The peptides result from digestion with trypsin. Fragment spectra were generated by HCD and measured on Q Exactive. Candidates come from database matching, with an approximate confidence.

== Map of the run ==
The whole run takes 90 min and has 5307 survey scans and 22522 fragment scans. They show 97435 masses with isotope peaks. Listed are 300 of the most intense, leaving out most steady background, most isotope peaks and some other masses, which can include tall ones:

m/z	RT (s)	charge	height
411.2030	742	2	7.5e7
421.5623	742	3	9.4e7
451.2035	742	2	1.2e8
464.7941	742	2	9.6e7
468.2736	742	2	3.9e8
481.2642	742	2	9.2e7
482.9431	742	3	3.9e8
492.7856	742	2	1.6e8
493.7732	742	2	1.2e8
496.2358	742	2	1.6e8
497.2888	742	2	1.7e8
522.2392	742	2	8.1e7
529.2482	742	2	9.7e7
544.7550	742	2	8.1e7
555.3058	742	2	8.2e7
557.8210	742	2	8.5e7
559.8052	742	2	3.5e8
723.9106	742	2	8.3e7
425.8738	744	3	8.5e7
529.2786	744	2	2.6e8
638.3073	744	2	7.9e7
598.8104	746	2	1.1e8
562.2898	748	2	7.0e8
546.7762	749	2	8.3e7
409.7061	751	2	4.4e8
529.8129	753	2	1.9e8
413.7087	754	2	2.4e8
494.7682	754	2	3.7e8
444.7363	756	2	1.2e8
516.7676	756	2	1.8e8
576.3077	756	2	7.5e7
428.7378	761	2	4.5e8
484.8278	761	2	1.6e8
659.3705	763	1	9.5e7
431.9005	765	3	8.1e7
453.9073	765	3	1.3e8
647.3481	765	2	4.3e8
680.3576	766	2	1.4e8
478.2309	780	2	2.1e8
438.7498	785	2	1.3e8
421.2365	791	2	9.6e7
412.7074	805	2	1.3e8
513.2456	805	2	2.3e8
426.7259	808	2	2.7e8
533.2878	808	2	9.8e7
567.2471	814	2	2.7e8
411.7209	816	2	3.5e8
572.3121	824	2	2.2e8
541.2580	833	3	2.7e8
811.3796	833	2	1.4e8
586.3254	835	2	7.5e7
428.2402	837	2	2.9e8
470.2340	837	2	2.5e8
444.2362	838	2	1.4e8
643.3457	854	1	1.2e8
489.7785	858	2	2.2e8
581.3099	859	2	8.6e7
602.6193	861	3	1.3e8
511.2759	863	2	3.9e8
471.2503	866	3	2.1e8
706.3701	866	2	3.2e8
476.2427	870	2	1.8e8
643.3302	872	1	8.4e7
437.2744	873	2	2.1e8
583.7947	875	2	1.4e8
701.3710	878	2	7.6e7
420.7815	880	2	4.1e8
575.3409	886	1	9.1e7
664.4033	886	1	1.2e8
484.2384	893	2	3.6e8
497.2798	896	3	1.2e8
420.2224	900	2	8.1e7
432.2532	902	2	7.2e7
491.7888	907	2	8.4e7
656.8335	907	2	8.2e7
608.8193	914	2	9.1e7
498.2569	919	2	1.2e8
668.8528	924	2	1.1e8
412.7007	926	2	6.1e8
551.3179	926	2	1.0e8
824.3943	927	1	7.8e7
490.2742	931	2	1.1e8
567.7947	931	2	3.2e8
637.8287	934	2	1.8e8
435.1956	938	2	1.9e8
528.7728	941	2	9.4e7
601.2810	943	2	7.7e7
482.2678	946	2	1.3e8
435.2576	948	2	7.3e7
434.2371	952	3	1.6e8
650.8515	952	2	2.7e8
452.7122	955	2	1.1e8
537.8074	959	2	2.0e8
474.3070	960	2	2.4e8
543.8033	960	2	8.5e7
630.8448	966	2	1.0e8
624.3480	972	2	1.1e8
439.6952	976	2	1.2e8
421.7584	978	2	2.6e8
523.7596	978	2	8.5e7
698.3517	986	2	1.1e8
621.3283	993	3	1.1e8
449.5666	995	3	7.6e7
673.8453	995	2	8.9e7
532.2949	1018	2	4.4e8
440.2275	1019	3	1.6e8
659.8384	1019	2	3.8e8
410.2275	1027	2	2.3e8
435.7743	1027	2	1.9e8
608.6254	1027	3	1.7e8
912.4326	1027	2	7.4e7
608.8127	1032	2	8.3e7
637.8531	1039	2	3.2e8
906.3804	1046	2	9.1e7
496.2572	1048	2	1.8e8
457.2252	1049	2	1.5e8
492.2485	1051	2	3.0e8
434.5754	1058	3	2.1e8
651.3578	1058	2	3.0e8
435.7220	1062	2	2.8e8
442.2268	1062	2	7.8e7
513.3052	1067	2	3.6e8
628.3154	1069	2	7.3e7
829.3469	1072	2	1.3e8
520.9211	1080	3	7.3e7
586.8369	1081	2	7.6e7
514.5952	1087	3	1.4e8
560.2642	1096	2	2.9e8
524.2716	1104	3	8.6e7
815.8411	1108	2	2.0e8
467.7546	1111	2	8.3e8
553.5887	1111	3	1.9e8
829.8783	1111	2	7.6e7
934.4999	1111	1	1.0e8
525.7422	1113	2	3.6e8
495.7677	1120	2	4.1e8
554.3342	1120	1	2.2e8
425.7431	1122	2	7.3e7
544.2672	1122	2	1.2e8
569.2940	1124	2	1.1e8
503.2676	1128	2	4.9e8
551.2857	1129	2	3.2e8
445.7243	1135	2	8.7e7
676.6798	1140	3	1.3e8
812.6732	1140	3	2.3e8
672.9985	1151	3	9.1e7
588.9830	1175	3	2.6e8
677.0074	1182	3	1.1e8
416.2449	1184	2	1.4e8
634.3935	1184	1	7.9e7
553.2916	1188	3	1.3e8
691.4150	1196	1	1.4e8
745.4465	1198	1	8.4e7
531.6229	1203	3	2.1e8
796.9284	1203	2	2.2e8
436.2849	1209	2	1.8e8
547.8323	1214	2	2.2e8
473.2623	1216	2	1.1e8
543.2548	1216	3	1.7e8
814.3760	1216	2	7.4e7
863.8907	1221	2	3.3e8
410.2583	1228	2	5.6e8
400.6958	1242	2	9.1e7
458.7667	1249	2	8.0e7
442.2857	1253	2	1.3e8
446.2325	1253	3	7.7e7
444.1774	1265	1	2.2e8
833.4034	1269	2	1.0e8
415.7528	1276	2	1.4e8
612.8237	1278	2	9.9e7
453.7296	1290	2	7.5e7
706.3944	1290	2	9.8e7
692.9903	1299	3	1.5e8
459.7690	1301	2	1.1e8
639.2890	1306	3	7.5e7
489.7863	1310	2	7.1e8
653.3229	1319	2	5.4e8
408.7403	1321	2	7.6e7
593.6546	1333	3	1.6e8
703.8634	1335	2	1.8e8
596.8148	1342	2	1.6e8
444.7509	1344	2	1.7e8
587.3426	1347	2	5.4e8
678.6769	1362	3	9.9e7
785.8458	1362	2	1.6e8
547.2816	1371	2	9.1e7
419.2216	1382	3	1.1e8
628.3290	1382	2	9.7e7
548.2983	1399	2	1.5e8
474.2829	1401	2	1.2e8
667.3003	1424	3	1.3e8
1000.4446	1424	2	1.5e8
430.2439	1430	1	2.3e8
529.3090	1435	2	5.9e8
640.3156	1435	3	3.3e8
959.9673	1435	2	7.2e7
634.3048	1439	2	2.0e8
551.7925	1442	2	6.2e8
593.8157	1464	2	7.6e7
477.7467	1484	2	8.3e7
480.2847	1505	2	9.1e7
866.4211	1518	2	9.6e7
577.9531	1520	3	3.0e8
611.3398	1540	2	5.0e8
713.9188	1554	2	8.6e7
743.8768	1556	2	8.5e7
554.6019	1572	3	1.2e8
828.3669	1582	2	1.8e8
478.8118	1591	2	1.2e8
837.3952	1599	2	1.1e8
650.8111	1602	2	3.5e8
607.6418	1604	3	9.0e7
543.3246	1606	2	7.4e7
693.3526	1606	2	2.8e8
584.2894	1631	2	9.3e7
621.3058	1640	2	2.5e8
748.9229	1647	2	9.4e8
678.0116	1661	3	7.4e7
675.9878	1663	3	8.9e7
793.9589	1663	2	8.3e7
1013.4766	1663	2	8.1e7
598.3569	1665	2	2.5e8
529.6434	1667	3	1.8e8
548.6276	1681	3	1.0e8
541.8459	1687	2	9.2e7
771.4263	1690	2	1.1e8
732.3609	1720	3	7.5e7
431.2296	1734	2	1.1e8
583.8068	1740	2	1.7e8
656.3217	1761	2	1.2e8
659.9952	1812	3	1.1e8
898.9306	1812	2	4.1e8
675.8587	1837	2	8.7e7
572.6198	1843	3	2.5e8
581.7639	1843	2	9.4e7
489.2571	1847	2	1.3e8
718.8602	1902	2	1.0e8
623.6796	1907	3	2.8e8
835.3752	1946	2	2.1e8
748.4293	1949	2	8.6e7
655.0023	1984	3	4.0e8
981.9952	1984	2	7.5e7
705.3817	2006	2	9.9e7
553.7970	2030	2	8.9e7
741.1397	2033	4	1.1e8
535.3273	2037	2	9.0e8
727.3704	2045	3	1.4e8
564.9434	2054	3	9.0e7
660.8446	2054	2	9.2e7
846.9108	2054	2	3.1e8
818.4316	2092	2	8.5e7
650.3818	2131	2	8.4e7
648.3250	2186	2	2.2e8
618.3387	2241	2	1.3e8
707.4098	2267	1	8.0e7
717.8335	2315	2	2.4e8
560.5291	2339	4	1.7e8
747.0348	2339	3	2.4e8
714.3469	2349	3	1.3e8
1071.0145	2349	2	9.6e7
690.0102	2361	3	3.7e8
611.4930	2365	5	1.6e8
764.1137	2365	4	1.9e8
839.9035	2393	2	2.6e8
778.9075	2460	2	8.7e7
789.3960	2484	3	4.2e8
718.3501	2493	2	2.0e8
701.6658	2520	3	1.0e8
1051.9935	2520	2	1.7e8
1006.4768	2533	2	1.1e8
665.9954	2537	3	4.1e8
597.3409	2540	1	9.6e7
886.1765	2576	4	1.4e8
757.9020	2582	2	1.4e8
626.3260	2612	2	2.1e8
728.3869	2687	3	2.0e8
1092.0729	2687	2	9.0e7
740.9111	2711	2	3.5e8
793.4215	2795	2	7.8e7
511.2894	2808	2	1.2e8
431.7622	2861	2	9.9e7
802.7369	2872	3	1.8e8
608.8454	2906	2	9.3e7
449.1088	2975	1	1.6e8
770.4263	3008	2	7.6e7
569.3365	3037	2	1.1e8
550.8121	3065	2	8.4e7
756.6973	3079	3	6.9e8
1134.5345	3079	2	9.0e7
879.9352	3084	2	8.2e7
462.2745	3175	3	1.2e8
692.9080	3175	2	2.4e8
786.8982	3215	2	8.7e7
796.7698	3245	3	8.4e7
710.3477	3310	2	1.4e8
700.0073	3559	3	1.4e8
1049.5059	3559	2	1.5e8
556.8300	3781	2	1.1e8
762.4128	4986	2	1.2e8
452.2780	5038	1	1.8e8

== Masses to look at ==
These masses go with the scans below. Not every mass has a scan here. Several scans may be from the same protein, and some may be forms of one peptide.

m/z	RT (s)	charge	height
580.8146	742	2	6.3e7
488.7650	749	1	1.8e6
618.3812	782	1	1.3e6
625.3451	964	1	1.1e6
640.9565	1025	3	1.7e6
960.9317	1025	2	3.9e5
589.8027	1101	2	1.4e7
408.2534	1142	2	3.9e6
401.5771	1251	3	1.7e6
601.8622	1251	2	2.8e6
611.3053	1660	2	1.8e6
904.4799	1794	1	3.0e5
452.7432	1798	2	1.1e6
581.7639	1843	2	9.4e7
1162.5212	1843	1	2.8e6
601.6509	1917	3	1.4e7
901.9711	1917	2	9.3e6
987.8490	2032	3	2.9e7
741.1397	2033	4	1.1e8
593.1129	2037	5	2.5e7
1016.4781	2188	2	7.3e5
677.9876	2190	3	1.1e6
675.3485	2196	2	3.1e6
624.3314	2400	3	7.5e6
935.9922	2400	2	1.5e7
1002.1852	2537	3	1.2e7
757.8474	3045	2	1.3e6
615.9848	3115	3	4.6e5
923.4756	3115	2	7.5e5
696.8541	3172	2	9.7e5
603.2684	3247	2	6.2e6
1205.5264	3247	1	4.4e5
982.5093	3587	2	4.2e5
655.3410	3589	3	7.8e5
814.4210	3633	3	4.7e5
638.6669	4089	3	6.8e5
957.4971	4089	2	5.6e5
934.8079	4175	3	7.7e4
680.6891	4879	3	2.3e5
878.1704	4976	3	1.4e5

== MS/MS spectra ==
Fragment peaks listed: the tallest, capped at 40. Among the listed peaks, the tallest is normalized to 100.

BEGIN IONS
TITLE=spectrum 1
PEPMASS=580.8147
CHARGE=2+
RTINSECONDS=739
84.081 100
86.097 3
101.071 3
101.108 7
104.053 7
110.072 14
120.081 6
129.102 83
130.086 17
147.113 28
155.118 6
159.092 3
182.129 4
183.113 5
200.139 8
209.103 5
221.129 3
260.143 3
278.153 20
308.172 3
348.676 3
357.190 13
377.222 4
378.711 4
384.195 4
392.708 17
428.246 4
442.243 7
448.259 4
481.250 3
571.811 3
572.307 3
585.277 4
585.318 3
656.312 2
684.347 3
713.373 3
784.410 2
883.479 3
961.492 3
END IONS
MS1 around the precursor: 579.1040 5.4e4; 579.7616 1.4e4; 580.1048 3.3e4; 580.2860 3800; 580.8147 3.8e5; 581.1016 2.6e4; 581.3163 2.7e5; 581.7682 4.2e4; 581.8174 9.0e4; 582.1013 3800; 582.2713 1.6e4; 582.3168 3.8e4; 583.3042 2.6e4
Peptide call: KATFQHAVMK
Conf.: 0.99
Interpreted peaks: 84.08 -> imm. K-NH3; 101.07 -> imm. Q; 101.11 -> a1+; 104.05 -> imm. M; 110.07 -> imm. H; 120.08 -> imm. F; 129.10 -> y1-H2O+; 130.09 -> y1-NH3+; 147.11 -> y1+; 182.13 -> b2-H2O+; 183.11 -> b2-NH3+; 200.14 -> b2+; 209.10 -> internal HA; 260.14 -> y2-H2O+; 278.15 -> y2+; 308.17 -> internal HAV; 348.68 -> b6-NH3++; 357.19 -> b6++; 377.22 -> y3+; 384.20 -> b7-NH3++; 392.71 -> b7++; 442.24 -> b8++; 448.26 -> b4+; 481.25 -> y8++; 571.81 -> precursor-H2O++; 572.31 -> precursor-NH3++; 585.32 -> y5+; 713.37 -> b6+; 784.41 -> b7+; 883.48 -> b8+; 961.49 -> y8+

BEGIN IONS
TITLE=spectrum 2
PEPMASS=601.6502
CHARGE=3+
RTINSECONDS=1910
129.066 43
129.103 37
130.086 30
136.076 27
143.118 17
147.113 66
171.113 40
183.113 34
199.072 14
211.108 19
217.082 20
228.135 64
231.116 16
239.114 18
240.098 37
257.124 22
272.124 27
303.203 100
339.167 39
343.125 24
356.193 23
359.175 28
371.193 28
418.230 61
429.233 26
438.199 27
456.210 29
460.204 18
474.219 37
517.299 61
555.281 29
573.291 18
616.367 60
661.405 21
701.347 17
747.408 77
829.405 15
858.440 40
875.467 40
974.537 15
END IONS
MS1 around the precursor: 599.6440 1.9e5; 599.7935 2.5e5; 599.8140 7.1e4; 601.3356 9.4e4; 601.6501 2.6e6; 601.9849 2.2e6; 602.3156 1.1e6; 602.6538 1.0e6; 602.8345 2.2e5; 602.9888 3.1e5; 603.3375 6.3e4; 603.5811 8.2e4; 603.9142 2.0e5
Peptide call: LGSSEVQQVQMVVDGVK
Conf.: 0.99
Interpreted peaks: 129.10 -> y1-H2O+; 130.09 -> y1-NH3+; 143.12 -> a2+; 147.11 -> y1+; 171.11 -> b2+; 199.07 -> internal SE-H2O; 217.08 -> internal SE; 228.14 -> internal VQ; 231.12 -> internal MV; 257.12 -> internal QQ; 272.12 -> internal VDG; 303.20 -> y3+; 356.19 -> internal VQQ; 359.18 -> internal VQM; 371.19 -> internal VVDG; 418.23 -> y4+; 429.23 -> y8-H2O++; 456.21 -> b5-H2O+; 474.22 -> b5+; 517.30 -> y5+; 555.28 -> b6-H2O+; 573.29 -> b6+; 616.37 -> y6+; 701.35 -> b7+; 747.41 -> y7+; 829.41 -> b8+; 858.44 -> y8-NH3+; 875.47 -> y8+; 974.54 -> y9+

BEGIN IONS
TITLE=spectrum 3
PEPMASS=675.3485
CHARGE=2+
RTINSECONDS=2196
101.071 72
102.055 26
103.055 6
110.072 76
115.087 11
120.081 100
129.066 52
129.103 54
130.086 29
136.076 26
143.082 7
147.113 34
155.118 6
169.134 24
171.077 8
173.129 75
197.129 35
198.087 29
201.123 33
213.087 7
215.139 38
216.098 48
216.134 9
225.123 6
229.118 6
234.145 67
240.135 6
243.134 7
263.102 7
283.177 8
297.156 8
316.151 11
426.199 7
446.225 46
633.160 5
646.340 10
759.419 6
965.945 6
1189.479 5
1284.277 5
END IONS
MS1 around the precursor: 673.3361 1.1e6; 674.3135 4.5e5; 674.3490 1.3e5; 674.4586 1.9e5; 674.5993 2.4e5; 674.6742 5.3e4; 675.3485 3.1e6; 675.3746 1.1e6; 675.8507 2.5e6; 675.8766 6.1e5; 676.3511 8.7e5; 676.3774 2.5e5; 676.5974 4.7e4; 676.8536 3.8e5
Peptide call: GASLDFISLPDSK
Conf.: 0.90
Interpreted peaks: 101.07 -> a2+; 120.08 -> imm. F; 129.07 -> b2+; 129.10 -> y1-H2O+; 130.09 -> y1-NH3+; 147.11 -> y1+; 173.13 -> internal SL-CO; 198.09 -> b3-H2O+; 201.12 -> internal SL; 213.09 -> internal PD; 216.10 -> b3+; 216.13 -> y2-H2O+; 229.12 -> internal LD; 234.15 -> y2+; 263.10 -> internal DF; 316.15 -> internal SLD; 426.20 -> b5-H2O+; 446.23 -> y4+; 646.34 -> y6+; 759.42 -> y7+

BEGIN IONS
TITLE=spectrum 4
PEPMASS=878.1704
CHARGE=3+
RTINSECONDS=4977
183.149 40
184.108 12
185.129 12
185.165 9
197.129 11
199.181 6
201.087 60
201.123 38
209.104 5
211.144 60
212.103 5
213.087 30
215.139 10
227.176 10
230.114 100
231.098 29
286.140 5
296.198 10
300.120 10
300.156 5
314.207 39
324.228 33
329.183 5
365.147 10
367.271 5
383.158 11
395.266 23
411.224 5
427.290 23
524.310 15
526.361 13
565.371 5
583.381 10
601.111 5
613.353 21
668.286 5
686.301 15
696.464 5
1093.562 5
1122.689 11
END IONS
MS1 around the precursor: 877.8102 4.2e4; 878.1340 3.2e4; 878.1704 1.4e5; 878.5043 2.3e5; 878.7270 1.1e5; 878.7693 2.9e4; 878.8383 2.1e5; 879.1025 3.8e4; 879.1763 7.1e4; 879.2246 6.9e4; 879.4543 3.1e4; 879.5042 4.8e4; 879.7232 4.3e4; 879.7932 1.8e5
Peptide call: SLILVGLAQNLPDSTLGDLVPLIAEA
Conf.: 0.90
Interpreted peaks: 201.09 -> y2-H2O+; 201.12 -> b2+; 286.14 -> internal LGD; 296.20 -> b3-H2O+; 300.12 -> internal PDS; 314.21 -> b3+; 324.23 -> internal PLI; 395.27 -> internal PLIA; 427.29 -> b4+; 524.31 -> internal PLIAE; 526.36 -> b5+; 565.37 -> b6-H2O+; 583.38 -> b6+; 613.35 -> y6+; 696.46 -> b7+; 1122.69 -> b11+

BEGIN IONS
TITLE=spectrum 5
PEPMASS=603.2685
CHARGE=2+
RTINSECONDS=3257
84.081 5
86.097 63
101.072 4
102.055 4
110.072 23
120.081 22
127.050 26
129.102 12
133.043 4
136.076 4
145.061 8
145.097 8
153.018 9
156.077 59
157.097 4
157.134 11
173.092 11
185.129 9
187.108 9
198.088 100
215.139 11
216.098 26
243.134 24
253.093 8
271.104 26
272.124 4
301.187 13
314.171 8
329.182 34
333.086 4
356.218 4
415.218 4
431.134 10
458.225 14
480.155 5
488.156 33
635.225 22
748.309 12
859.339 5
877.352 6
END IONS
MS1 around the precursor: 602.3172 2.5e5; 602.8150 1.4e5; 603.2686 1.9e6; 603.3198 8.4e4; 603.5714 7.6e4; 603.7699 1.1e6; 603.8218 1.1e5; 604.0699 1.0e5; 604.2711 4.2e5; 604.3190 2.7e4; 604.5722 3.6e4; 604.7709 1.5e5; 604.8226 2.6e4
Peptide call: [+43.0058]-TALELFGC[+57.0215]DH
Conf.: 0.90
Interpreted peaks: 86.10 -> imm. L/I; 102.06 -> imm. E; 110.07 -> imm. H; 120.08 -> imm. F; 133.04 -> imm. C(cam); 145.06 -> b1+; 156.08 -> y1+; 157.13 -> internal AL-CO; 185.13 -> internal AL; 198.09 -> b2-H2O+; 215.14 -> internal LE-CO; 216.10 -> b2+; 243.13 -> internal LE; 253.09 -> y2-H2O+; 271.10 -> y2+; 301.19 -> a3+; 314.17 -> internal ALE; 329.18 -> b3+; 333.09 -> internal GC[+57.0215]D; 356.22 -> internal LEL; 431.13 -> y3+; 458.23 -> b4+; 480.16 -> internal FGC[+57.0215]D; 488.16 -> y4+; 635.23 -> y5+; 748.31 -> y6+; 859.34 -> y7-H2O+; 877.35 -> y7+

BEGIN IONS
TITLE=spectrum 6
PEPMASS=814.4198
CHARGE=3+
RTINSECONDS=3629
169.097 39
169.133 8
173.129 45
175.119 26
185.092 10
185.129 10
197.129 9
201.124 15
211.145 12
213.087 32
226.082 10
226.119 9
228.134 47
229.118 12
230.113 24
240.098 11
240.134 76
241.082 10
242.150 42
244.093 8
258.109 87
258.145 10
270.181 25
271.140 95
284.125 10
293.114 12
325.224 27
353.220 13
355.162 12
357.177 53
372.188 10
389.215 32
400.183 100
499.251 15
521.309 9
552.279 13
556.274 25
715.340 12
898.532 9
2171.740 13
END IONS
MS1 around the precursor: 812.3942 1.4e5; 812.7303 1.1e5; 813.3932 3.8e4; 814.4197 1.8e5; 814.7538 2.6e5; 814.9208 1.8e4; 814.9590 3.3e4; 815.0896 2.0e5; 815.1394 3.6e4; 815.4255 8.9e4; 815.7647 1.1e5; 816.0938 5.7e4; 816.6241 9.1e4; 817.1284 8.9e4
Peptide call: [+43.0058]-VQEVGVLQPAAISVYEYYNQK
Conf.: 0.40
Interpreted peaks: 240.13 -> internal PAA; 258.15 -> y2-NH3+; 270.18 -> internal GVL; 271.14 -> b2+; 353.22 -> internal PAAI; 357.18 -> internal QEV; 372.19 -> a3+; 389.22 -> y3+; 400.18 -> b3+; 499.25 -> b4+; 552.28 -> y4+; 556.27 -> b5+; 715.34 -> y5+

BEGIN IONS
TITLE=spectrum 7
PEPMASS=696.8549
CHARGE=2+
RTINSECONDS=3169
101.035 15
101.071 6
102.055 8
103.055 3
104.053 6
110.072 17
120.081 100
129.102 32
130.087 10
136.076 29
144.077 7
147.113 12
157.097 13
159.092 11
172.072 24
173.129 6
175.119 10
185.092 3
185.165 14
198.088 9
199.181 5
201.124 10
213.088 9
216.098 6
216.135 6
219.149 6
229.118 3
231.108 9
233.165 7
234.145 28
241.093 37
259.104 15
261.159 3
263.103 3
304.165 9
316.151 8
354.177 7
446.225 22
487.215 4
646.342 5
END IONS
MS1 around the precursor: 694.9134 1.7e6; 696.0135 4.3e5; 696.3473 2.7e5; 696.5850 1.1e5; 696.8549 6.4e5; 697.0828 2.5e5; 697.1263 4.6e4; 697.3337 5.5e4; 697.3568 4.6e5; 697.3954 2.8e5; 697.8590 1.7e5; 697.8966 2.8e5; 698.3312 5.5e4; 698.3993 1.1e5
Compared with scan 3, the neutral mass is about 43.01 Da heavier. The peaks in common include that scan's y1+, y2+, y4+ and y6+. Shifted by that mass: scan 3's b3+ to 259.10.
Peptide call: [+43.0058]-GASLDFISLPDSK
Conf.: 0.90
Interpreted peaks: 101.04 -> b1+; 120.08 -> imm. F; 129.10 -> y1-H2O+; 130.09 -> y1-NH3+; 144.08 -> a2+; 147.11 -> y1+; 172.07 -> b2+; 173.13 -> internal SL-CO; 185.09 -> internal PD-CO; 201.12 -> internal SL; 213.09 -> internal PD; 216.14 -> y2-H2O+; 229.12 -> internal LD; 231.11 -> a3+; 233.17 -> internal FI-CO; 234.15 -> y2+; 241.09 -> b3-H2O+; 259.10 -> b3+; 261.16 -> internal FI; 263.10 -> internal DF; 316.15 -> internal SLD; 354.18 -> b4-H2O+; 446.23 -> y4+; 487.22 -> b5+; 646.34 -> y6+

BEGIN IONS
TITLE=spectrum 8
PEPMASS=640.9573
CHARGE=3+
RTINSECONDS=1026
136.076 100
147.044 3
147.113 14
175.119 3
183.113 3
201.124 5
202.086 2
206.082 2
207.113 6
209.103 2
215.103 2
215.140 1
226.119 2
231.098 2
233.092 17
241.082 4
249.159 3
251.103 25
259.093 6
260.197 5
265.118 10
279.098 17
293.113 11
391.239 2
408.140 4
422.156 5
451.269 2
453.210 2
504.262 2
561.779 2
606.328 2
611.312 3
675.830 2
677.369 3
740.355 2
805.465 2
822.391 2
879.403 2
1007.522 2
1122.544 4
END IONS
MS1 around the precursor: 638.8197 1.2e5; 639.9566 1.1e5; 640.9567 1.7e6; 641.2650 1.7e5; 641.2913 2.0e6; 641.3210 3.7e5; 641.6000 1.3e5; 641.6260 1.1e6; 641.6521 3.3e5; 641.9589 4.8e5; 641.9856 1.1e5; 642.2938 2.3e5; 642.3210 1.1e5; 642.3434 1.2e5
Peptide call: YDYEEVDSDKANTMIK
Conf.: 0.99
Interpreted peaks: 136.08 -> imm. Y; 147.11 -> y1+; 215.10 -> internal VD; 231.10 -> internal EE-CO; 241.08 -> internal EE-H2O; 251.10 -> a2+; 259.09 -> internal EE; 260.20 -> y2+; 265.12 -> internal YE-CO; 279.10 -> b2+; 293.11 -> internal YE; 391.24 -> y3+; 408.14 -> internal DYE; 422.16 -> internal YEE; 504.26 -> y9++; 561.78 -> y10++; 606.33 -> y5+; 611.31 -> y11++; 675.83 -> y12++; 677.37 -> y6+; 740.36 -> y13++; 805.47 -> y7+; 879.40 -> y15++; 1007.52 -> y9+; 1122.54 -> y10+

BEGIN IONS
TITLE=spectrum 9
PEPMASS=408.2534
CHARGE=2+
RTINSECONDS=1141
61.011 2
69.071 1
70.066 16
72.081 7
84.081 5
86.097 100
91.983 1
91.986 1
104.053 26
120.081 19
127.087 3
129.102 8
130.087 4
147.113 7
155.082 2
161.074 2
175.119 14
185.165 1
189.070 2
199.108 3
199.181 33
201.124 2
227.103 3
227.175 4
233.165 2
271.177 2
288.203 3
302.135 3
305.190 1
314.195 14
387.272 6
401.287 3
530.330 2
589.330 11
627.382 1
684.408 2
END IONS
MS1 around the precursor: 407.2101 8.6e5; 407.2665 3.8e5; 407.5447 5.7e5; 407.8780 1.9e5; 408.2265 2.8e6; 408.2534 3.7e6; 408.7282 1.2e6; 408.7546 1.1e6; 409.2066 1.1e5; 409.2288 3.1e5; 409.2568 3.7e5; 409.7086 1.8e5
Peptide call: LISDVIR
Conf.: 0.95
Interpreted peaks: 72.08 -> imm. V; 86.10 -> imm. L/I; 175.12 -> y1+; 199.18 -> a2+; 201.12 -> internal IS; 227.18 -> b2+; 271.18 -> y2-NH3+; 288.20 -> y2+; 302.14 -> internal SDV; 387.27 -> y3+; 589.33 -> y5+; 684.41 -> y6-H2O+

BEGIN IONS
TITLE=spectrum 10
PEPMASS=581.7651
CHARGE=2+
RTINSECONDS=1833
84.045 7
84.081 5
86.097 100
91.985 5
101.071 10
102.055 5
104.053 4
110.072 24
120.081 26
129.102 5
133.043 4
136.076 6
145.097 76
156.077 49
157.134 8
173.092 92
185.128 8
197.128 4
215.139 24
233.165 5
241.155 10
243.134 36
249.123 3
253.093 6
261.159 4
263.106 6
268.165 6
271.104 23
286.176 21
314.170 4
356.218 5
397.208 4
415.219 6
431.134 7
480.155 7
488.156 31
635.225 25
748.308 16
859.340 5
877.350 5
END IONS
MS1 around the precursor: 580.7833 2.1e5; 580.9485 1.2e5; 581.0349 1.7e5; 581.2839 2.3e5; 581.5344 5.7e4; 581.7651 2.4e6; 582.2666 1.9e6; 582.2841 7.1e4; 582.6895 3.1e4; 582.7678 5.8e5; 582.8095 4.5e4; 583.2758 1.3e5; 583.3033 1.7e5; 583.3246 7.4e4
Compared with scan 5, the neutral mass is about 43.01 Da lighter. Shared peaks include scan 5's y1+, y2+, y3+, y4+, y5+, y6+ and y7+. Shifted by that mass: scan 5's b2+ to 173.09, b3+ to 286.18, b4+ to 415.22.
Peptide call: TALELFGC[+57.0215]DH
Conf.: 0.99
Interpreted peaks: 84.05 -> imm. E-H2O; 86.10 -> imm. L/I; 102.06 -> imm. E; 110.07 -> imm. H; 120.08 -> imm. F; 133.04 -> imm. C(cam); 145.10 -> a2+; 156.08 -> y1+; 157.13 -> internal AL-CO; 173.09 -> b2+; 185.13 -> internal AL; 215.14 -> internal LE-CO; 233.17 -> internal LF-CO; 243.13 -> internal LE; 253.09 -> y2-H2O+; 261.16 -> internal LF; 268.17 -> b3-H2O+; 271.10 -> y2+; 286.18 -> b3+; 314.17 -> internal ALE; 356.22 -> internal LEL; 397.21 -> b4-H2O+; 415.22 -> b4+; 431.13 -> y3+; 480.16 -> internal FGC[+57.0215]D; 488.16 -> y4+; 635.23 -> y5+; 748.31 -> y6+; 859.34 -> y7-H2O+; 877.35 -> y7+

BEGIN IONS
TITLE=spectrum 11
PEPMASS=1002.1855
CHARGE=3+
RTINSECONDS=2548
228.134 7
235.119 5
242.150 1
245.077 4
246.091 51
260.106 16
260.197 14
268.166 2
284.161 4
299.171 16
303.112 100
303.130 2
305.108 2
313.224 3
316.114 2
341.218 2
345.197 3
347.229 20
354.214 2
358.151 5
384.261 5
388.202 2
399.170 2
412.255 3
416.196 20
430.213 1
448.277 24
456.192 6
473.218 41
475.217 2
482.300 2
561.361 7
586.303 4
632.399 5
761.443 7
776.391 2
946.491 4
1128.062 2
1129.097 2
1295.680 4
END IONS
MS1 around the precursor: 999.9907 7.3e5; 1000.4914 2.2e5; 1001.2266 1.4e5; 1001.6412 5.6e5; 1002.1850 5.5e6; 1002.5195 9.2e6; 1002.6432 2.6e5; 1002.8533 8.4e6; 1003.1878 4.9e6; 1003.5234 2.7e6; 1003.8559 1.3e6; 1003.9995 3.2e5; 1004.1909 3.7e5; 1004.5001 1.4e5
Peptide call: [+43.0058]-MAGLGLYGHYVRPHVGTYLDEAITSIK
Conf.: 0.40
Interpreted peaks: 228.13 -> internal GLG; 235.12 -> internal PH; 242.15 -> internal AGL; 245.08 -> internal DE; 246.09 -> b2+; 260.20 -> y2+; 299.17 -> internal AGLG; 303.11 -> b3+; 316.11 -> internal DEA; 341.22 -> internal GLGL; 347.23 -> y3+; 358.15 -> internal YGH; 388.20 -> a4+; 416.20 -> b4+; 448.28 -> y4+; 473.22 -> b5+; 561.36 -> y5+; 586.30 -> b6+; 632.40 -> y6+; 761.44 -> y7+

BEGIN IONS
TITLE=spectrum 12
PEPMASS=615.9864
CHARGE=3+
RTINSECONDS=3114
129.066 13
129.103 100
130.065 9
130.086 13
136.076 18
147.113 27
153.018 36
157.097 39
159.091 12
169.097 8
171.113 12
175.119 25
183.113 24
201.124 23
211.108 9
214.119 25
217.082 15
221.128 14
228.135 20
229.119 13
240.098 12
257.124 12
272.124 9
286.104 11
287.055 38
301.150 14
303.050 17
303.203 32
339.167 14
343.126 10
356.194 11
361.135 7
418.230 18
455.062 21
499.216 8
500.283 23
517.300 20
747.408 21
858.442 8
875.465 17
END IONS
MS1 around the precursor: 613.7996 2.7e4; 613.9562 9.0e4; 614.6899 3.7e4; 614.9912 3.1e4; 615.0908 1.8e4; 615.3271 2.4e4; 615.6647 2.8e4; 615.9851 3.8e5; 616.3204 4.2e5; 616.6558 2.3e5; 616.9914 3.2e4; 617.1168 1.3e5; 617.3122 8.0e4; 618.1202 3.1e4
Compared with scan 2, the neutral mass is about 43.01 Da heavier. Recurring here: scan 2's y1+, y3+, y4+, y5+, y7+ and y8+. Shifted by that mass: scan 2's b2+ to 214.12.
Peptide call: [+43.0058]-LGSSEVQQVQMVVDGVK
Conf.: 0.85
Interpreted peaks: 129.10 -> a1+; 130.09 -> y1-NH3+; 147.11 -> y1+; 157.10 -> b1+; 201.12 -> internal EV-CO; 211.11 -> internal EV-H2O; 214.12 -> b2+; 217.08 -> internal SE; 228.14 -> internal VQ; 229.12 -> internal EV; 257.12 -> internal QQ; 272.12 -> internal VDG; 301.15 -> b3+; 303.20 -> y3+; 356.19 -> internal VQQ; 361.14 -> internal GSSE; 418.23 -> y4+; 499.22 -> b5-H2O+; 517.30 -> y5+; 747.41 -> y7+; 858.44 -> y8-NH3+; 875.47 -> y8+

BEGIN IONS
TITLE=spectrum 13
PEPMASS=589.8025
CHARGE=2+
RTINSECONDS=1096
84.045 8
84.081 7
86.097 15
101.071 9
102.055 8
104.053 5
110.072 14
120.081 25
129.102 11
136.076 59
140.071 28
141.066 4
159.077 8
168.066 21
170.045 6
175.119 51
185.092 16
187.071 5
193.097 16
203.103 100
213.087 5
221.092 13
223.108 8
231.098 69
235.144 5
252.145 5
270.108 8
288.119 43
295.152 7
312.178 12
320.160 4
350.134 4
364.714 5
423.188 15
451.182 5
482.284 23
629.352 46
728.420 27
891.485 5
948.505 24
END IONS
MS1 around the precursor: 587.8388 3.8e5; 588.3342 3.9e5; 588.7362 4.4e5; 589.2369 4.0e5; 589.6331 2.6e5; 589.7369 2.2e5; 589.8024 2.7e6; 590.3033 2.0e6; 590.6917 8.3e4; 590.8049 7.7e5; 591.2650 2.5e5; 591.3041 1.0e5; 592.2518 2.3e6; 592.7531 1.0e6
Peptide call: TEGYVFGLHR
Conf.: 0.99
Interpreted peaks: 84.05 -> imm. E-H2O; 86.10 -> imm. L/I; 102.06 -> imm. E; 110.07 -> imm. H; 120.08 -> imm. F; 136.08 -> imm. Y; 159.08 -> internal EG-CO; 175.12 -> y1+; 187.07 -> internal EG; 193.10 -> internal GY-CO; 203.10 -> a2+; 213.09 -> b2-H2O+; 221.09 -> internal GY; 231.10 -> b2+; 270.11 -> b3-H2O+; 288.12 -> b3+; 295.15 -> y2-NH3+; 312.18 -> y2+; 320.16 -> internal GYV; 350.13 -> internal EGY; 364.71 -> y6++; 423.19 -> a4+; 451.18 -> b4+; 482.28 -> y4+; 629.35 -> y5+; 728.42 -> y6+; 891.49 -> y7+; 948.51 -> y8+

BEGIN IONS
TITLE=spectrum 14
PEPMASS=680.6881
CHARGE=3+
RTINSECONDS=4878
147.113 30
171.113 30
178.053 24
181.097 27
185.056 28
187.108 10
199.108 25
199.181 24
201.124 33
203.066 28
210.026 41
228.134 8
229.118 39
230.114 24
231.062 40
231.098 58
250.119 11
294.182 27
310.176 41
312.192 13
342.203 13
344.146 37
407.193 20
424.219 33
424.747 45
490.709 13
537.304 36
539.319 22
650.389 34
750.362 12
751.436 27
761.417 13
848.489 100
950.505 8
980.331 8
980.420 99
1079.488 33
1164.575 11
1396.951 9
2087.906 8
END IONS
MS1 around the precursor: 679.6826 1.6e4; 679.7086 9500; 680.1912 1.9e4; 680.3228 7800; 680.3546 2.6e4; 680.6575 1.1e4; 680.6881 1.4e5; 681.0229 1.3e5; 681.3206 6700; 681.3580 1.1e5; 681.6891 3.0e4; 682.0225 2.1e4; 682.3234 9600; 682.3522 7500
Peptide call: LGGLNVLDAEFSKTWDFK
Conf.: 0.60
Interpreted peaks: 147.11 -> y1+; 171.11 -> b2+; 228.13 -> b3+; 294.18 -> y2+; 537.30 -> b6-NH3+; 650.39 -> b7-NH3+

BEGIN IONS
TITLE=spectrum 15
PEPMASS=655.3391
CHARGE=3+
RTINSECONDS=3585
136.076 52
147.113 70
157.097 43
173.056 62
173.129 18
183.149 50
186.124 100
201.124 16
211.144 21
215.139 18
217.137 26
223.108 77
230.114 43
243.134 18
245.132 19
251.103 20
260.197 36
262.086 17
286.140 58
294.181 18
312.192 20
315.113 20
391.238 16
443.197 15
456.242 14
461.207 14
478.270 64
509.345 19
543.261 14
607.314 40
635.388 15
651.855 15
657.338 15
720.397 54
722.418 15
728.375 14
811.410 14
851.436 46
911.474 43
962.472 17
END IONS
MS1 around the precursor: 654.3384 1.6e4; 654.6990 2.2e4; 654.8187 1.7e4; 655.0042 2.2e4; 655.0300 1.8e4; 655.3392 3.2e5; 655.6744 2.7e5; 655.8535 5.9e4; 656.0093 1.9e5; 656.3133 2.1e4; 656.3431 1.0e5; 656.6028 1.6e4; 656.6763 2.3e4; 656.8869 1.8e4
Peptide call: [+43.0058]-IGKPITC[+57.0215]ATQMLESMIK
Conf.: 0.75
Interpreted peaks: 147.11 -> y1+; 157.10 -> b1+; 186.12 -> a2+; 260.20 -> y2+; 294.18 -> internal PIT-H2O; 312.19 -> internal PIT; 391.24 -> y3+; 461.21 -> internal MLES; 478.27 -> y4+; 543.26 -> internal PITC[+57.0215]A; 607.31 -> y5+; 635.39 -> b6-H2O+; 720.40 -> y6+; 851.44 -> y7+; 962.47 -> y8-NH3+

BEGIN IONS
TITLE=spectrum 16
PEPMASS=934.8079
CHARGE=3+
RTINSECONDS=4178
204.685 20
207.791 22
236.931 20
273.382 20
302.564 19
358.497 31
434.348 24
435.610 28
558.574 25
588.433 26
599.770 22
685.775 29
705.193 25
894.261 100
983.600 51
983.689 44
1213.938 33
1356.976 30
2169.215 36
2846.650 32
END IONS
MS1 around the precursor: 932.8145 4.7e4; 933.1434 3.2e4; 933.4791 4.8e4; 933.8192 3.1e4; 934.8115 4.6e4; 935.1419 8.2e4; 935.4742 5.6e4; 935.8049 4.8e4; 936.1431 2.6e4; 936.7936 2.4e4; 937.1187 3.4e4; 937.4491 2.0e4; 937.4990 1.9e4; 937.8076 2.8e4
Peptide call: unknown

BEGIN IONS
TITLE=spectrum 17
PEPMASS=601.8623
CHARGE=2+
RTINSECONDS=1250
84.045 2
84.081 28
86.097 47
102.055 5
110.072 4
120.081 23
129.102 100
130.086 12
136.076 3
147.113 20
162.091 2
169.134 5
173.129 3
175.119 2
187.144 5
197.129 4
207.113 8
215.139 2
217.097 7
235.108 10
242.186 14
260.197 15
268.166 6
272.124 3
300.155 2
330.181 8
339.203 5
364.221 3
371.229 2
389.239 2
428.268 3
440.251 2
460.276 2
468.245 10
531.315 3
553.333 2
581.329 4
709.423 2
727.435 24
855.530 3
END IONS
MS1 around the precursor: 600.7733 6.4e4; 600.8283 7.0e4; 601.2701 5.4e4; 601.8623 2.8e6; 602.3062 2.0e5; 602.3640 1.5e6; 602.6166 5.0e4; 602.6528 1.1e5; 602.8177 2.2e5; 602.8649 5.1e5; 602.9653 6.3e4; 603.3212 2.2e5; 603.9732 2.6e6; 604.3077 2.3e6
Peptide call: FSLKPVAAELK
Conf.: 0.99
Interpreted peaks: 84.05 -> imm. E-H2O; 84.08 -> imm. K-NH3; 86.10 -> imm. L/I; 102.06 -> imm. E; 120.08 -> imm. F; 129.10 -> y1-H2O+; 130.09 -> y1-NH3+; 147.11 -> y1+; 169.13 -> internal PV-CO; 197.13 -> internal PV; 207.11 -> a2+; 217.10 -> b2-H2O+; 235.11 -> b2+; 242.19 -> y2-H2O+; 260.20 -> y2+; 268.17 -> internal PVA; 272.12 -> internal AAE; 330.18 -> b3-H2O+; 339.20 -> internal PVAA; 364.22 -> y7++; 371.23 -> y3-H2O+; 389.24 -> y3+; 428.27 -> y8++; 460.28 -> y4+; 468.25 -> internal PVAAE; 531.32 -> y5+; 581.33 -> internal PVAAEL; 709.42 -> y7-H2O+; 727.44 -> y7+; 855.53 -> y8+

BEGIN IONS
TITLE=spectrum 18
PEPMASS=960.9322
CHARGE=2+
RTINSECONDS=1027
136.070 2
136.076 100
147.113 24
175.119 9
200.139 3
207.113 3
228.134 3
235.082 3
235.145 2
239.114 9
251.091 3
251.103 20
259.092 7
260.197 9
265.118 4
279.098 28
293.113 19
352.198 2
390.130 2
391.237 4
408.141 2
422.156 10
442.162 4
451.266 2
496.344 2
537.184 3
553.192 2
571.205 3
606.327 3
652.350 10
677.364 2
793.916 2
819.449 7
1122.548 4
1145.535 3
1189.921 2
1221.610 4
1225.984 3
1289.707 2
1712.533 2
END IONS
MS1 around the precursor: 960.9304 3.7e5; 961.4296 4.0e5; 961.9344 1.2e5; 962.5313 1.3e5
Same neutral mass as scan 8, at another charge and at about the same time. Shared peaks include scan 8's b2+, y1+, y2+, y3+, y5+, y6+ and y10+.
Peptide call: YDYEEVDSDKANTMIK
Conf.: 0.99
Interpreted peaks: 136.08 -> imm. Y; 147.11 -> y1+; 200.14 -> internal KA; 251.10 -> a2+; 259.09 -> internal EE; 260.20 -> y2+; 265.12 -> internal YE-CO; 279.10 -> b2+; 293.11 -> internal YE; 390.13 -> internal DYE-H2O; 391.24 -> y3+; 408.14 -> internal DYE; 422.16 -> internal YEE; 442.16 -> b3+; 537.18 -> internal DYEE; 553.19 -> b4-H2O+; 571.21 -> b4+; 606.33 -> y5+; 677.36 -> y6+; 1122.55 -> y10+; 1221.61 -> y11+

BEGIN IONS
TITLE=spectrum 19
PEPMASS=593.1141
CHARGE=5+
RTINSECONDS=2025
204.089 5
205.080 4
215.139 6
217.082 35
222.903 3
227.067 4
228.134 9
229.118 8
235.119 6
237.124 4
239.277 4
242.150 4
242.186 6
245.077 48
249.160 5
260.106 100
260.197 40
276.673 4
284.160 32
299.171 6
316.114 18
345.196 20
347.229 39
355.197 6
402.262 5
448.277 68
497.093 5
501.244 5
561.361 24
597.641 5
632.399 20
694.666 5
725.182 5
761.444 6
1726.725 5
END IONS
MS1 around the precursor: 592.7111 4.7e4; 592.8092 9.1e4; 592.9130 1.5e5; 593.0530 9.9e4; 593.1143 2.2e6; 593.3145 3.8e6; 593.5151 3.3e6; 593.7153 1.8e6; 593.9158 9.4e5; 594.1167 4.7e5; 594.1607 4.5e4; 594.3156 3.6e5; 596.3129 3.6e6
Peptide call: MAGLGLYGHYVRPHVGTYLDEAITSIK
Conf.: 0.90
Interpreted peaks: 215.14 -> internal IT; 217.08 -> internal DE-CO; 227.07 -> internal DE-H2O; 228.13 -> internal GLG; 229.12 -> internal LD; 235.12 -> internal PH; 242.15 -> internal AGL; 242.19 -> y2-H2O+; 245.08 -> internal DE; 260.11 -> b3+; 260.20 -> y2+; 299.17 -> internal AGLG; 316.11 -> internal DEA; 347.23 -> y3+; 448.28 -> y4+; 561.36 -> y5+; 632.40 -> y6+; 761.44 -> y7+

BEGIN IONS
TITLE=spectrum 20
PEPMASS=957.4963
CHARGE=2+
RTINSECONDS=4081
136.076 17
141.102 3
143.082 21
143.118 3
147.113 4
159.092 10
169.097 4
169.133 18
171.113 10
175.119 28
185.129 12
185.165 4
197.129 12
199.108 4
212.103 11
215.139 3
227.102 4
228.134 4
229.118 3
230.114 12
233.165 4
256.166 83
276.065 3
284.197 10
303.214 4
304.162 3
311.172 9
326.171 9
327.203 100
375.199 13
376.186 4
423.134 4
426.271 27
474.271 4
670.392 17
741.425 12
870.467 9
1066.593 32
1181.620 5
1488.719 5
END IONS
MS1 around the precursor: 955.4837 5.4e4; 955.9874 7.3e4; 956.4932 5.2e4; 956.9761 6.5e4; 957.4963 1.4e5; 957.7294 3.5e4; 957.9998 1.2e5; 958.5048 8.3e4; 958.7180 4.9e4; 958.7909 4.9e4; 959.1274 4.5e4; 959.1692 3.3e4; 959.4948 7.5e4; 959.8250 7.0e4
Peptide call: [+43.0058]-VLAVFC[+57.0215]DPVEAPVVAER
Conf.: 0.90
Interpreted peaks: 141.10 -> internal AP-CO; 143.08 -> b1+; 143.12 -> internal AV-CO; 169.10 -> internal AP; 169.13 -> internal PV-CO; 171.11 -> internal AV; 175.12 -> y1+; 185.13 -> internal LA; 197.13 -> internal PV; 229.12 -> internal VE; 256.17 -> b2+; 276.07 -> internal C[+57.0215]D; 284.20 -> internal LAV; 304.16 -> y2+; 326.17 -> internal PVE; 327.20 -> b3+; 375.20 -> y3+; 423.13 -> internal FC[+57.0215]D; 426.27 -> b4+; 474.27 -> y4+; 670.39 -> y6+; 741.43 -> y7+; 870.47 -> y8+; 1066.59 -> y10+; 1181.62 -> y11+; 1488.72 -> y13+

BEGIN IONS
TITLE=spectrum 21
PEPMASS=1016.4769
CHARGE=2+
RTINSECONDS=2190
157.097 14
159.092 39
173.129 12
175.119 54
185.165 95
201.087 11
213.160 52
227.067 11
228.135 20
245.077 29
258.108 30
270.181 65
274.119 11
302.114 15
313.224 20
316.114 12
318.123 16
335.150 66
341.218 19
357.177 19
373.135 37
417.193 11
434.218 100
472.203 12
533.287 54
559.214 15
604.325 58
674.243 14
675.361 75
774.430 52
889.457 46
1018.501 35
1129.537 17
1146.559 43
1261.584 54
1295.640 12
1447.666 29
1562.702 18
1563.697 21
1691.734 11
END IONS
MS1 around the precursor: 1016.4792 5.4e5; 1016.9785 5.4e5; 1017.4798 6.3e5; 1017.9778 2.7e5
Peptide call: IVGAEDWDQEDVAAVVC[+57.0215]R
Conf.: 0.99
Interpreted peaks: 157.10 -> internal VG; 159.09 -> imm. W; 175.12 -> y1+; 185.17 -> a2+; 201.09 -> internal AE; 213.16 -> b2+; 227.07 -> internal ED-H2O; 228.14 -> internal VGA; 245.08 -> internal ED; 258.11 -> internal QE; 270.18 -> b3+; 274.12 -> internal DW-CO; 302.11 -> internal DW; 313.22 -> a4+; 316.11 -> internal AED; 318.12 -> y2-NH3+; 335.15 -> y2+; 341.22 -> b4+; 357.18 -> internal VGAE; 373.14 -> internal DQE; 417.19 -> y3-NH3+; 434.22 -> y3+; 472.20 -> internal QEDV; 533.29 -> y4+; 559.21 -> internal WDQE; 604.33 -> y5+; 675.36 -> y6+; 774.43 -> y7+; 889.46 -> y8+; 1018.50 -> y9+; 1129.54 -> y10-NH3+; 1146.56 -> y10+; 1261.58 -> y11+; 1447.67 -> y12+; 1562.70 -> y13+; 1563.70 -> y13+ isotope; 1691.73 -> y14+

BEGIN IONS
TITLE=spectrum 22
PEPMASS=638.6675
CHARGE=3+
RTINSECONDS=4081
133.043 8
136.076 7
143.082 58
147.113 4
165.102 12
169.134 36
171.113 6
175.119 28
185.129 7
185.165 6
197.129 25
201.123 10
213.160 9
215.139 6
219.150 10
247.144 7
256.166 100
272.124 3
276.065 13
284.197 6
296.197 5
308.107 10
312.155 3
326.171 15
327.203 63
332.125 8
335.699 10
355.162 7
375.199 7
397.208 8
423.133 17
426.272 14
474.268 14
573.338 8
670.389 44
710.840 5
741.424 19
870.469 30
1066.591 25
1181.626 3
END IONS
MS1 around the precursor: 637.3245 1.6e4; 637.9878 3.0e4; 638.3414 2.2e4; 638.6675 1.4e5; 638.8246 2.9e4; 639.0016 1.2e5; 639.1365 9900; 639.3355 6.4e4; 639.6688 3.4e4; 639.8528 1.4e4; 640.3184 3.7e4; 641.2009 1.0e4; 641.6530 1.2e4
The same neutral mass as scan 20, at another charge and at about the same time. The peaks in common include that scan's y1+, y3+, y4+, y6+, y7+, y8+, y10+ and y11+.
Peptide call: [+43.0058]-VLAVFC[+57.0215]DPVEAPVVAER
Conf.: 0.90
Interpreted peaks: 133.04 -> imm. C(cam); 143.08 -> b1+; 169.13 -> internal PV-CO; 171.11 -> internal AV; 175.12 -> y1+; 185.13 -> internal LA; 197.13 -> internal PV; 219.15 -> internal VF-CO; 247.14 -> internal VF; 256.17 -> b2+; 276.07 -> internal C[+57.0215]D; 284.20 -> internal LAV; 296.20 -> internal PVV; 308.11 -> internal FC[+57.0215]; 312.16 -> internal DPV; 326.17 -> internal PVE; 327.20 -> b3+; 335.70 -> y6++; 375.20 -> y3+; 397.21 -> internal PVEA; 423.13 -> internal FC[+57.0215]D; 426.27 -> b4+; 474.27 -> y4+; 573.34 -> b5+; 670.39 -> y6+; 741.42 -> y7+; 870.47 -> y8+; 1066.59 -> y10+; 1181.63 -> y11+

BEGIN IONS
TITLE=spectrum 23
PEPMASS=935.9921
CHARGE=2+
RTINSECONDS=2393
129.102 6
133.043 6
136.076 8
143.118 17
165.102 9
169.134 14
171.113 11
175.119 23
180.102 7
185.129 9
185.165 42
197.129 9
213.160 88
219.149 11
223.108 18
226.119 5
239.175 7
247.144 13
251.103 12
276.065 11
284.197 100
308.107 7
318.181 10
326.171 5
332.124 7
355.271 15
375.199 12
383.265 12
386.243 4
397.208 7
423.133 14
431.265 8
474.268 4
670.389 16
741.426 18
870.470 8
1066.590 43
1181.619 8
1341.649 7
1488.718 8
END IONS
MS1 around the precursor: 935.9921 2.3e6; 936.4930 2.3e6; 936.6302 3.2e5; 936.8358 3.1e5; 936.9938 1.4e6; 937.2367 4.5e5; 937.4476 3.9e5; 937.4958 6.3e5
Against scan 20, the neutral mass is about 43.01 Da lighter. Shared peaks include that scan's y3+, y4+, y6+, y7+, y8+, y10+, y11+ and y13+. Shifted by that mass: that scan's b2+ to 213.16, b3+ to 284.20, b4+ to 383.27.
Peptide call: VLAVFC[+57.0215]DPVEAPVVAER
Conf.: 0.99
Interpreted peaks: 133.04 -> imm. C(cam); 143.12 -> internal AV-CO; 169.13 -> internal PV-CO; 171.11 -> internal AV; 175.12 -> y1+; 185.13 -> internal LA; 185.17 -> a2+; 197.13 -> internal PV; 213.16 -> b2+; 219.15 -> internal VF-CO; 247.14 -> internal VF; 276.07 -> internal C[+57.0215]D; 284.20 -> b3+; 308.11 -> internal FC[+57.0215]; 318.18 -> internal AVF; 326.17 -> internal PVE; 355.27 -> a4+; 375.20 -> y3+; 383.27 -> b4+; 397.21 -> internal PVEA; 423.13 -> internal FC[+57.0215]D; 431.27 -> internal LAVF; 474.27 -> y4+; 670.39 -> y6+; 741.43 -> y7+; 870.47 -> y8+; 1066.59 -> y10+; 1181.62 -> y11+; 1341.65 -> y12+; 1488.72 -> y13+

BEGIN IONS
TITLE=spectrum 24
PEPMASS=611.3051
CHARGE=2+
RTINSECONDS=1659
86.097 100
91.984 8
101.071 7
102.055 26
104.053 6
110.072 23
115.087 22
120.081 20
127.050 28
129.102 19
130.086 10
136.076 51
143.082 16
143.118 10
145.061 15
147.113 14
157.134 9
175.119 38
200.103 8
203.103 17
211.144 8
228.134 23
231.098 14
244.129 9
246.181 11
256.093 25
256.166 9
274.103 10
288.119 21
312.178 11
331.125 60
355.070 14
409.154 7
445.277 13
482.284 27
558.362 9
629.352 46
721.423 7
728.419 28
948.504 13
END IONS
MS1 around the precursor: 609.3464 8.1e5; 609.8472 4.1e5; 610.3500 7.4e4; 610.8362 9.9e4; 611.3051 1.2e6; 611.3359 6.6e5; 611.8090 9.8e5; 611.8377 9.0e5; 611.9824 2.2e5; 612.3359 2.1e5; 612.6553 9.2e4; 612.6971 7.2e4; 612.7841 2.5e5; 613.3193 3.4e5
Compared with scan 13, this peptide measures about 43.01 Da heavier. The peaks in common include scan 13's y1+, y2+, y4+, y5+, y6+ and y8+. Moved by the same mass: scan 13's b2+ to 274.10, b3+ to 331.13.
Peptide call: [+43.0058]-TEGYVFGLHR
Conf.: 0.90
Interpreted peaks: 86.10 -> imm. L/I; 102.06 -> imm. E; 110.07 -> imm. H; 120.08 -> imm. F; 136.08 -> imm. Y; 145.06 -> b1+; 175.12 -> y1+; 256.09 -> b2-H2O+; 274.10 -> b2+; 312.18 -> y2+; 331.13 -> b3+; 482.28 -> y4+; 629.35 -> y5+; 728.42 -> y6+; 948.50 -> y8+

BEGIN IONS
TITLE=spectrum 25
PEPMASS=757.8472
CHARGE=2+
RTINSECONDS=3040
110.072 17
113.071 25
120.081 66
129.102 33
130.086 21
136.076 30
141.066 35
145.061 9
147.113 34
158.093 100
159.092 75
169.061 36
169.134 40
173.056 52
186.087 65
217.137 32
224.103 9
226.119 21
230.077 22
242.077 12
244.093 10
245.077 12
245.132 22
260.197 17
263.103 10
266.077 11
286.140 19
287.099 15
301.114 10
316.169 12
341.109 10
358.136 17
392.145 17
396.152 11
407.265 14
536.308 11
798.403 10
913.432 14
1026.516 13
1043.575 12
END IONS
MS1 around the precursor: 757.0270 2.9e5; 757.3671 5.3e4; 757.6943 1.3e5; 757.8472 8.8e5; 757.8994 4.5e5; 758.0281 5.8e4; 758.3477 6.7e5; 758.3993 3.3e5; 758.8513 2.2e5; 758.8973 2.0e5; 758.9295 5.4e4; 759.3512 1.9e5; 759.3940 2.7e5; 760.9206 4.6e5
Peptide call: NADGMLDFDEFLK
Conf.: 0.99
Interpreted peaks: 120.08 -> imm. F; 129.10 -> y1-H2O+; 130.09 -> y1-NH3+; 145.06 -> internal DG-CO; 147.11 -> y1+; 158.09 -> a2+; 169.06 -> b2-NH3+; 173.06 -> internal DG; 186.09 -> b2+; 217.14 -> internal ML-CO; 244.09 -> internal ADG; 245.08 -> internal DE; 245.13 -> internal ML; 260.20 -> y2+; 263.10 -> internal DF; 301.11 -> b3+; 341.11 -> b4-NH3+; 358.14 -> b4+; 392.15 -> internal FDE; 407.27 -> y3+; 536.31 -> y4+; 798.40 -> y6+; 913.43 -> y7+; 1026.52 -> y8+

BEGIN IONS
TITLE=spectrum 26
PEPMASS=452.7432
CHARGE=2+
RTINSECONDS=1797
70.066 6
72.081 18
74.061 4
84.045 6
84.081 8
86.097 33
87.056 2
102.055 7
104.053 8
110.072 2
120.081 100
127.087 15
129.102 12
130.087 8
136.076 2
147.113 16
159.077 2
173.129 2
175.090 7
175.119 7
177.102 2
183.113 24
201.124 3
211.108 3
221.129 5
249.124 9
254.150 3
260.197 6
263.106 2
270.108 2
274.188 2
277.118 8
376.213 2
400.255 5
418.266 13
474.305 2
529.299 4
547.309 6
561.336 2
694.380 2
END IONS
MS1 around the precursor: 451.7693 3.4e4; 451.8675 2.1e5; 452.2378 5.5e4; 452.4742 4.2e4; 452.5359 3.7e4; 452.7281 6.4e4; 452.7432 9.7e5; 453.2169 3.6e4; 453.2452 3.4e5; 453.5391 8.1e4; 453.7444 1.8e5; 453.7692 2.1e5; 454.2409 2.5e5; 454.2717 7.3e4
Peptide call: [-17.0265]-QVFEGTLK
Conf.: 0.99
Interpreted peaks: 72.08 -> imm. V; 74.06 -> imm. T; 84.05 -> a1+; 84.08 -> imm. K-NH3; 86.10 -> imm. L/I; 102.06 -> imm. E; 120.08 -> imm. F; 129.10 -> y1-H2O+; 130.09 -> y1-NH3+; 147.11 -> y1+; 159.08 -> internal GT; 183.11 -> a2+; 201.12 -> y4-NH3++; 211.11 -> b2+; 249.12 -> internal FE-CO; 260.20 -> y2+; 277.12 -> internal FE; 400.26 -> y4-H2O+; 418.27 -> y4+; 529.30 -> y5-H2O+; 547.31 -> y5+; 694.38 -> y6+

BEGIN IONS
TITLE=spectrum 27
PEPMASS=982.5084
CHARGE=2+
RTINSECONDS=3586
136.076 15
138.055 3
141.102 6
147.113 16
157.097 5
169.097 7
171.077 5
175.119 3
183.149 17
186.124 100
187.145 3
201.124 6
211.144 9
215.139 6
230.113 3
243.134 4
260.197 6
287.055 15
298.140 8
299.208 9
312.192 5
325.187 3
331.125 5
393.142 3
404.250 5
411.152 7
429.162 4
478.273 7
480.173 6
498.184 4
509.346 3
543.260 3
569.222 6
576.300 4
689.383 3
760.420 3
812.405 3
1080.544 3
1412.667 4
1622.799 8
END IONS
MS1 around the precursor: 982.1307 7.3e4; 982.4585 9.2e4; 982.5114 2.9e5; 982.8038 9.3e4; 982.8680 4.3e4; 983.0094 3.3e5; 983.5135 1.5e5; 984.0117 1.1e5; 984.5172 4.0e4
Peptide call: [+43.0058]-IGKPITC[+57.0215]ATQMLESMIK
Conf.: 0.90
Interpreted peaks: 147.11 -> y1+; 157.10 -> b1+; 183.15 -> internal PI-CO; 186.12 -> a2+; 187.15 -> internal IT-CO; 211.14 -> internal PI; 215.14 -> internal IT; 230.11 -> internal TQ; 243.13 -> internal LE; 260.20 -> y2+; 312.19 -> internal PIT; 325.19 -> b3-NH3+; 478.27 -> y4+; 543.26 -> internal PITC[+57.0215]A; 576.30 -> y10++; 1080.54 -> y9+; 1412.67 -> y12+; 1622.80 -> y14+

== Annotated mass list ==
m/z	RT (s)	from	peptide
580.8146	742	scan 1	KATFQHAVMK
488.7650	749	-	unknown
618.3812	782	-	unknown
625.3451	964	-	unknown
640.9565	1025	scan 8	YDYEEVDSDKANTMIK
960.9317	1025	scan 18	YDYEEVDSDKANTMIK
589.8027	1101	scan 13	TEGYVFGLHR
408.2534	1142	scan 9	LISDVIR
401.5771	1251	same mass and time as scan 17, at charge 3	FSLKPVAAELK
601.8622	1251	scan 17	FSLKPVAAELK
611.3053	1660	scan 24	[+43.0058]-TEGYVFGLHR
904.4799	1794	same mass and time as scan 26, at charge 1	[-17.0265]-QVFEGTLK
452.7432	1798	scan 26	[-17.0265]-QVFEGTLK
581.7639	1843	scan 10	TALELFGC[+57.0215]DH
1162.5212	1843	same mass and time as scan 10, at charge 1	TALELFGC[+57.0215]DH
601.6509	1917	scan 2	LGSSEVQQVQMVVDGVK
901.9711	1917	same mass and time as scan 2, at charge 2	LGSSEVQQVQMVVDGVK
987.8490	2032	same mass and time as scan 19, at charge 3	MAGLGLYGHYVRPHVGTYLDEAITSIK
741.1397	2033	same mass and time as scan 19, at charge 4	MAGLGLYGHYVRPHVGTYLDEAITSIK
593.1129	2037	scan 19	MAGLGLYGHYVRPHVGTYLDEAITSIK
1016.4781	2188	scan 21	IVGAEDWDQEDVAAVVC[+57.0215]R
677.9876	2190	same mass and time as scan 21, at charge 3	IVGAEDWDQEDVAAVVC[+57.0215]R
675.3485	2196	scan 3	GASLDFISLPDSK
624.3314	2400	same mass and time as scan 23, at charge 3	VLAVFC[+57.0215]DPVEAPVVAER
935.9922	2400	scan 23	VLAVFC[+57.0215]DPVEAPVVAER
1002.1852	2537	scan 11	[+43.0058]-MAGLGLYGHYVRPHVGTYLDEAITSIK (only a guess)
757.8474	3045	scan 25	NADGMLDFDEFLK
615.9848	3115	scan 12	[+43.0058]-LGSSEVQQVQMVVDGVK
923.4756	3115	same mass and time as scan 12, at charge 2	[+43.0058]-LGSSEVQQVQMVVDGVK
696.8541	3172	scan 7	[+43.0058]-GASLDFISLPDSK
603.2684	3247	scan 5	[+43.0058]-TALELFGC[+57.0215]DH
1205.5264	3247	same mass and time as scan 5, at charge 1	[+43.0058]-TALELFGC[+57.0215]DH
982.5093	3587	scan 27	[+43.0058]-IGKPITC[+57.0215]ATQMLESMIK
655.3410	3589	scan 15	[+43.0058]-IGKPITC[+57.0215]ATQMLESMIK (uncertain)
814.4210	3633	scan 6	[+43.0058]-VQEVGVLQPAAISVYEYYNQK (only a guess)
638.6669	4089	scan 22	[+43.0058]-VLAVFC[+57.0215]DPVEAPVVAER
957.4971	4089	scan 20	[+43.0058]-VLAVFC[+57.0215]DPVEAPVVAER
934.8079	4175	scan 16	unknown
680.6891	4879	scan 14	LGGLNVLDAEFSKTWDFK (uncertain)
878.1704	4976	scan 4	SLILVGLAQNLPDSTLGDLVPLIAEA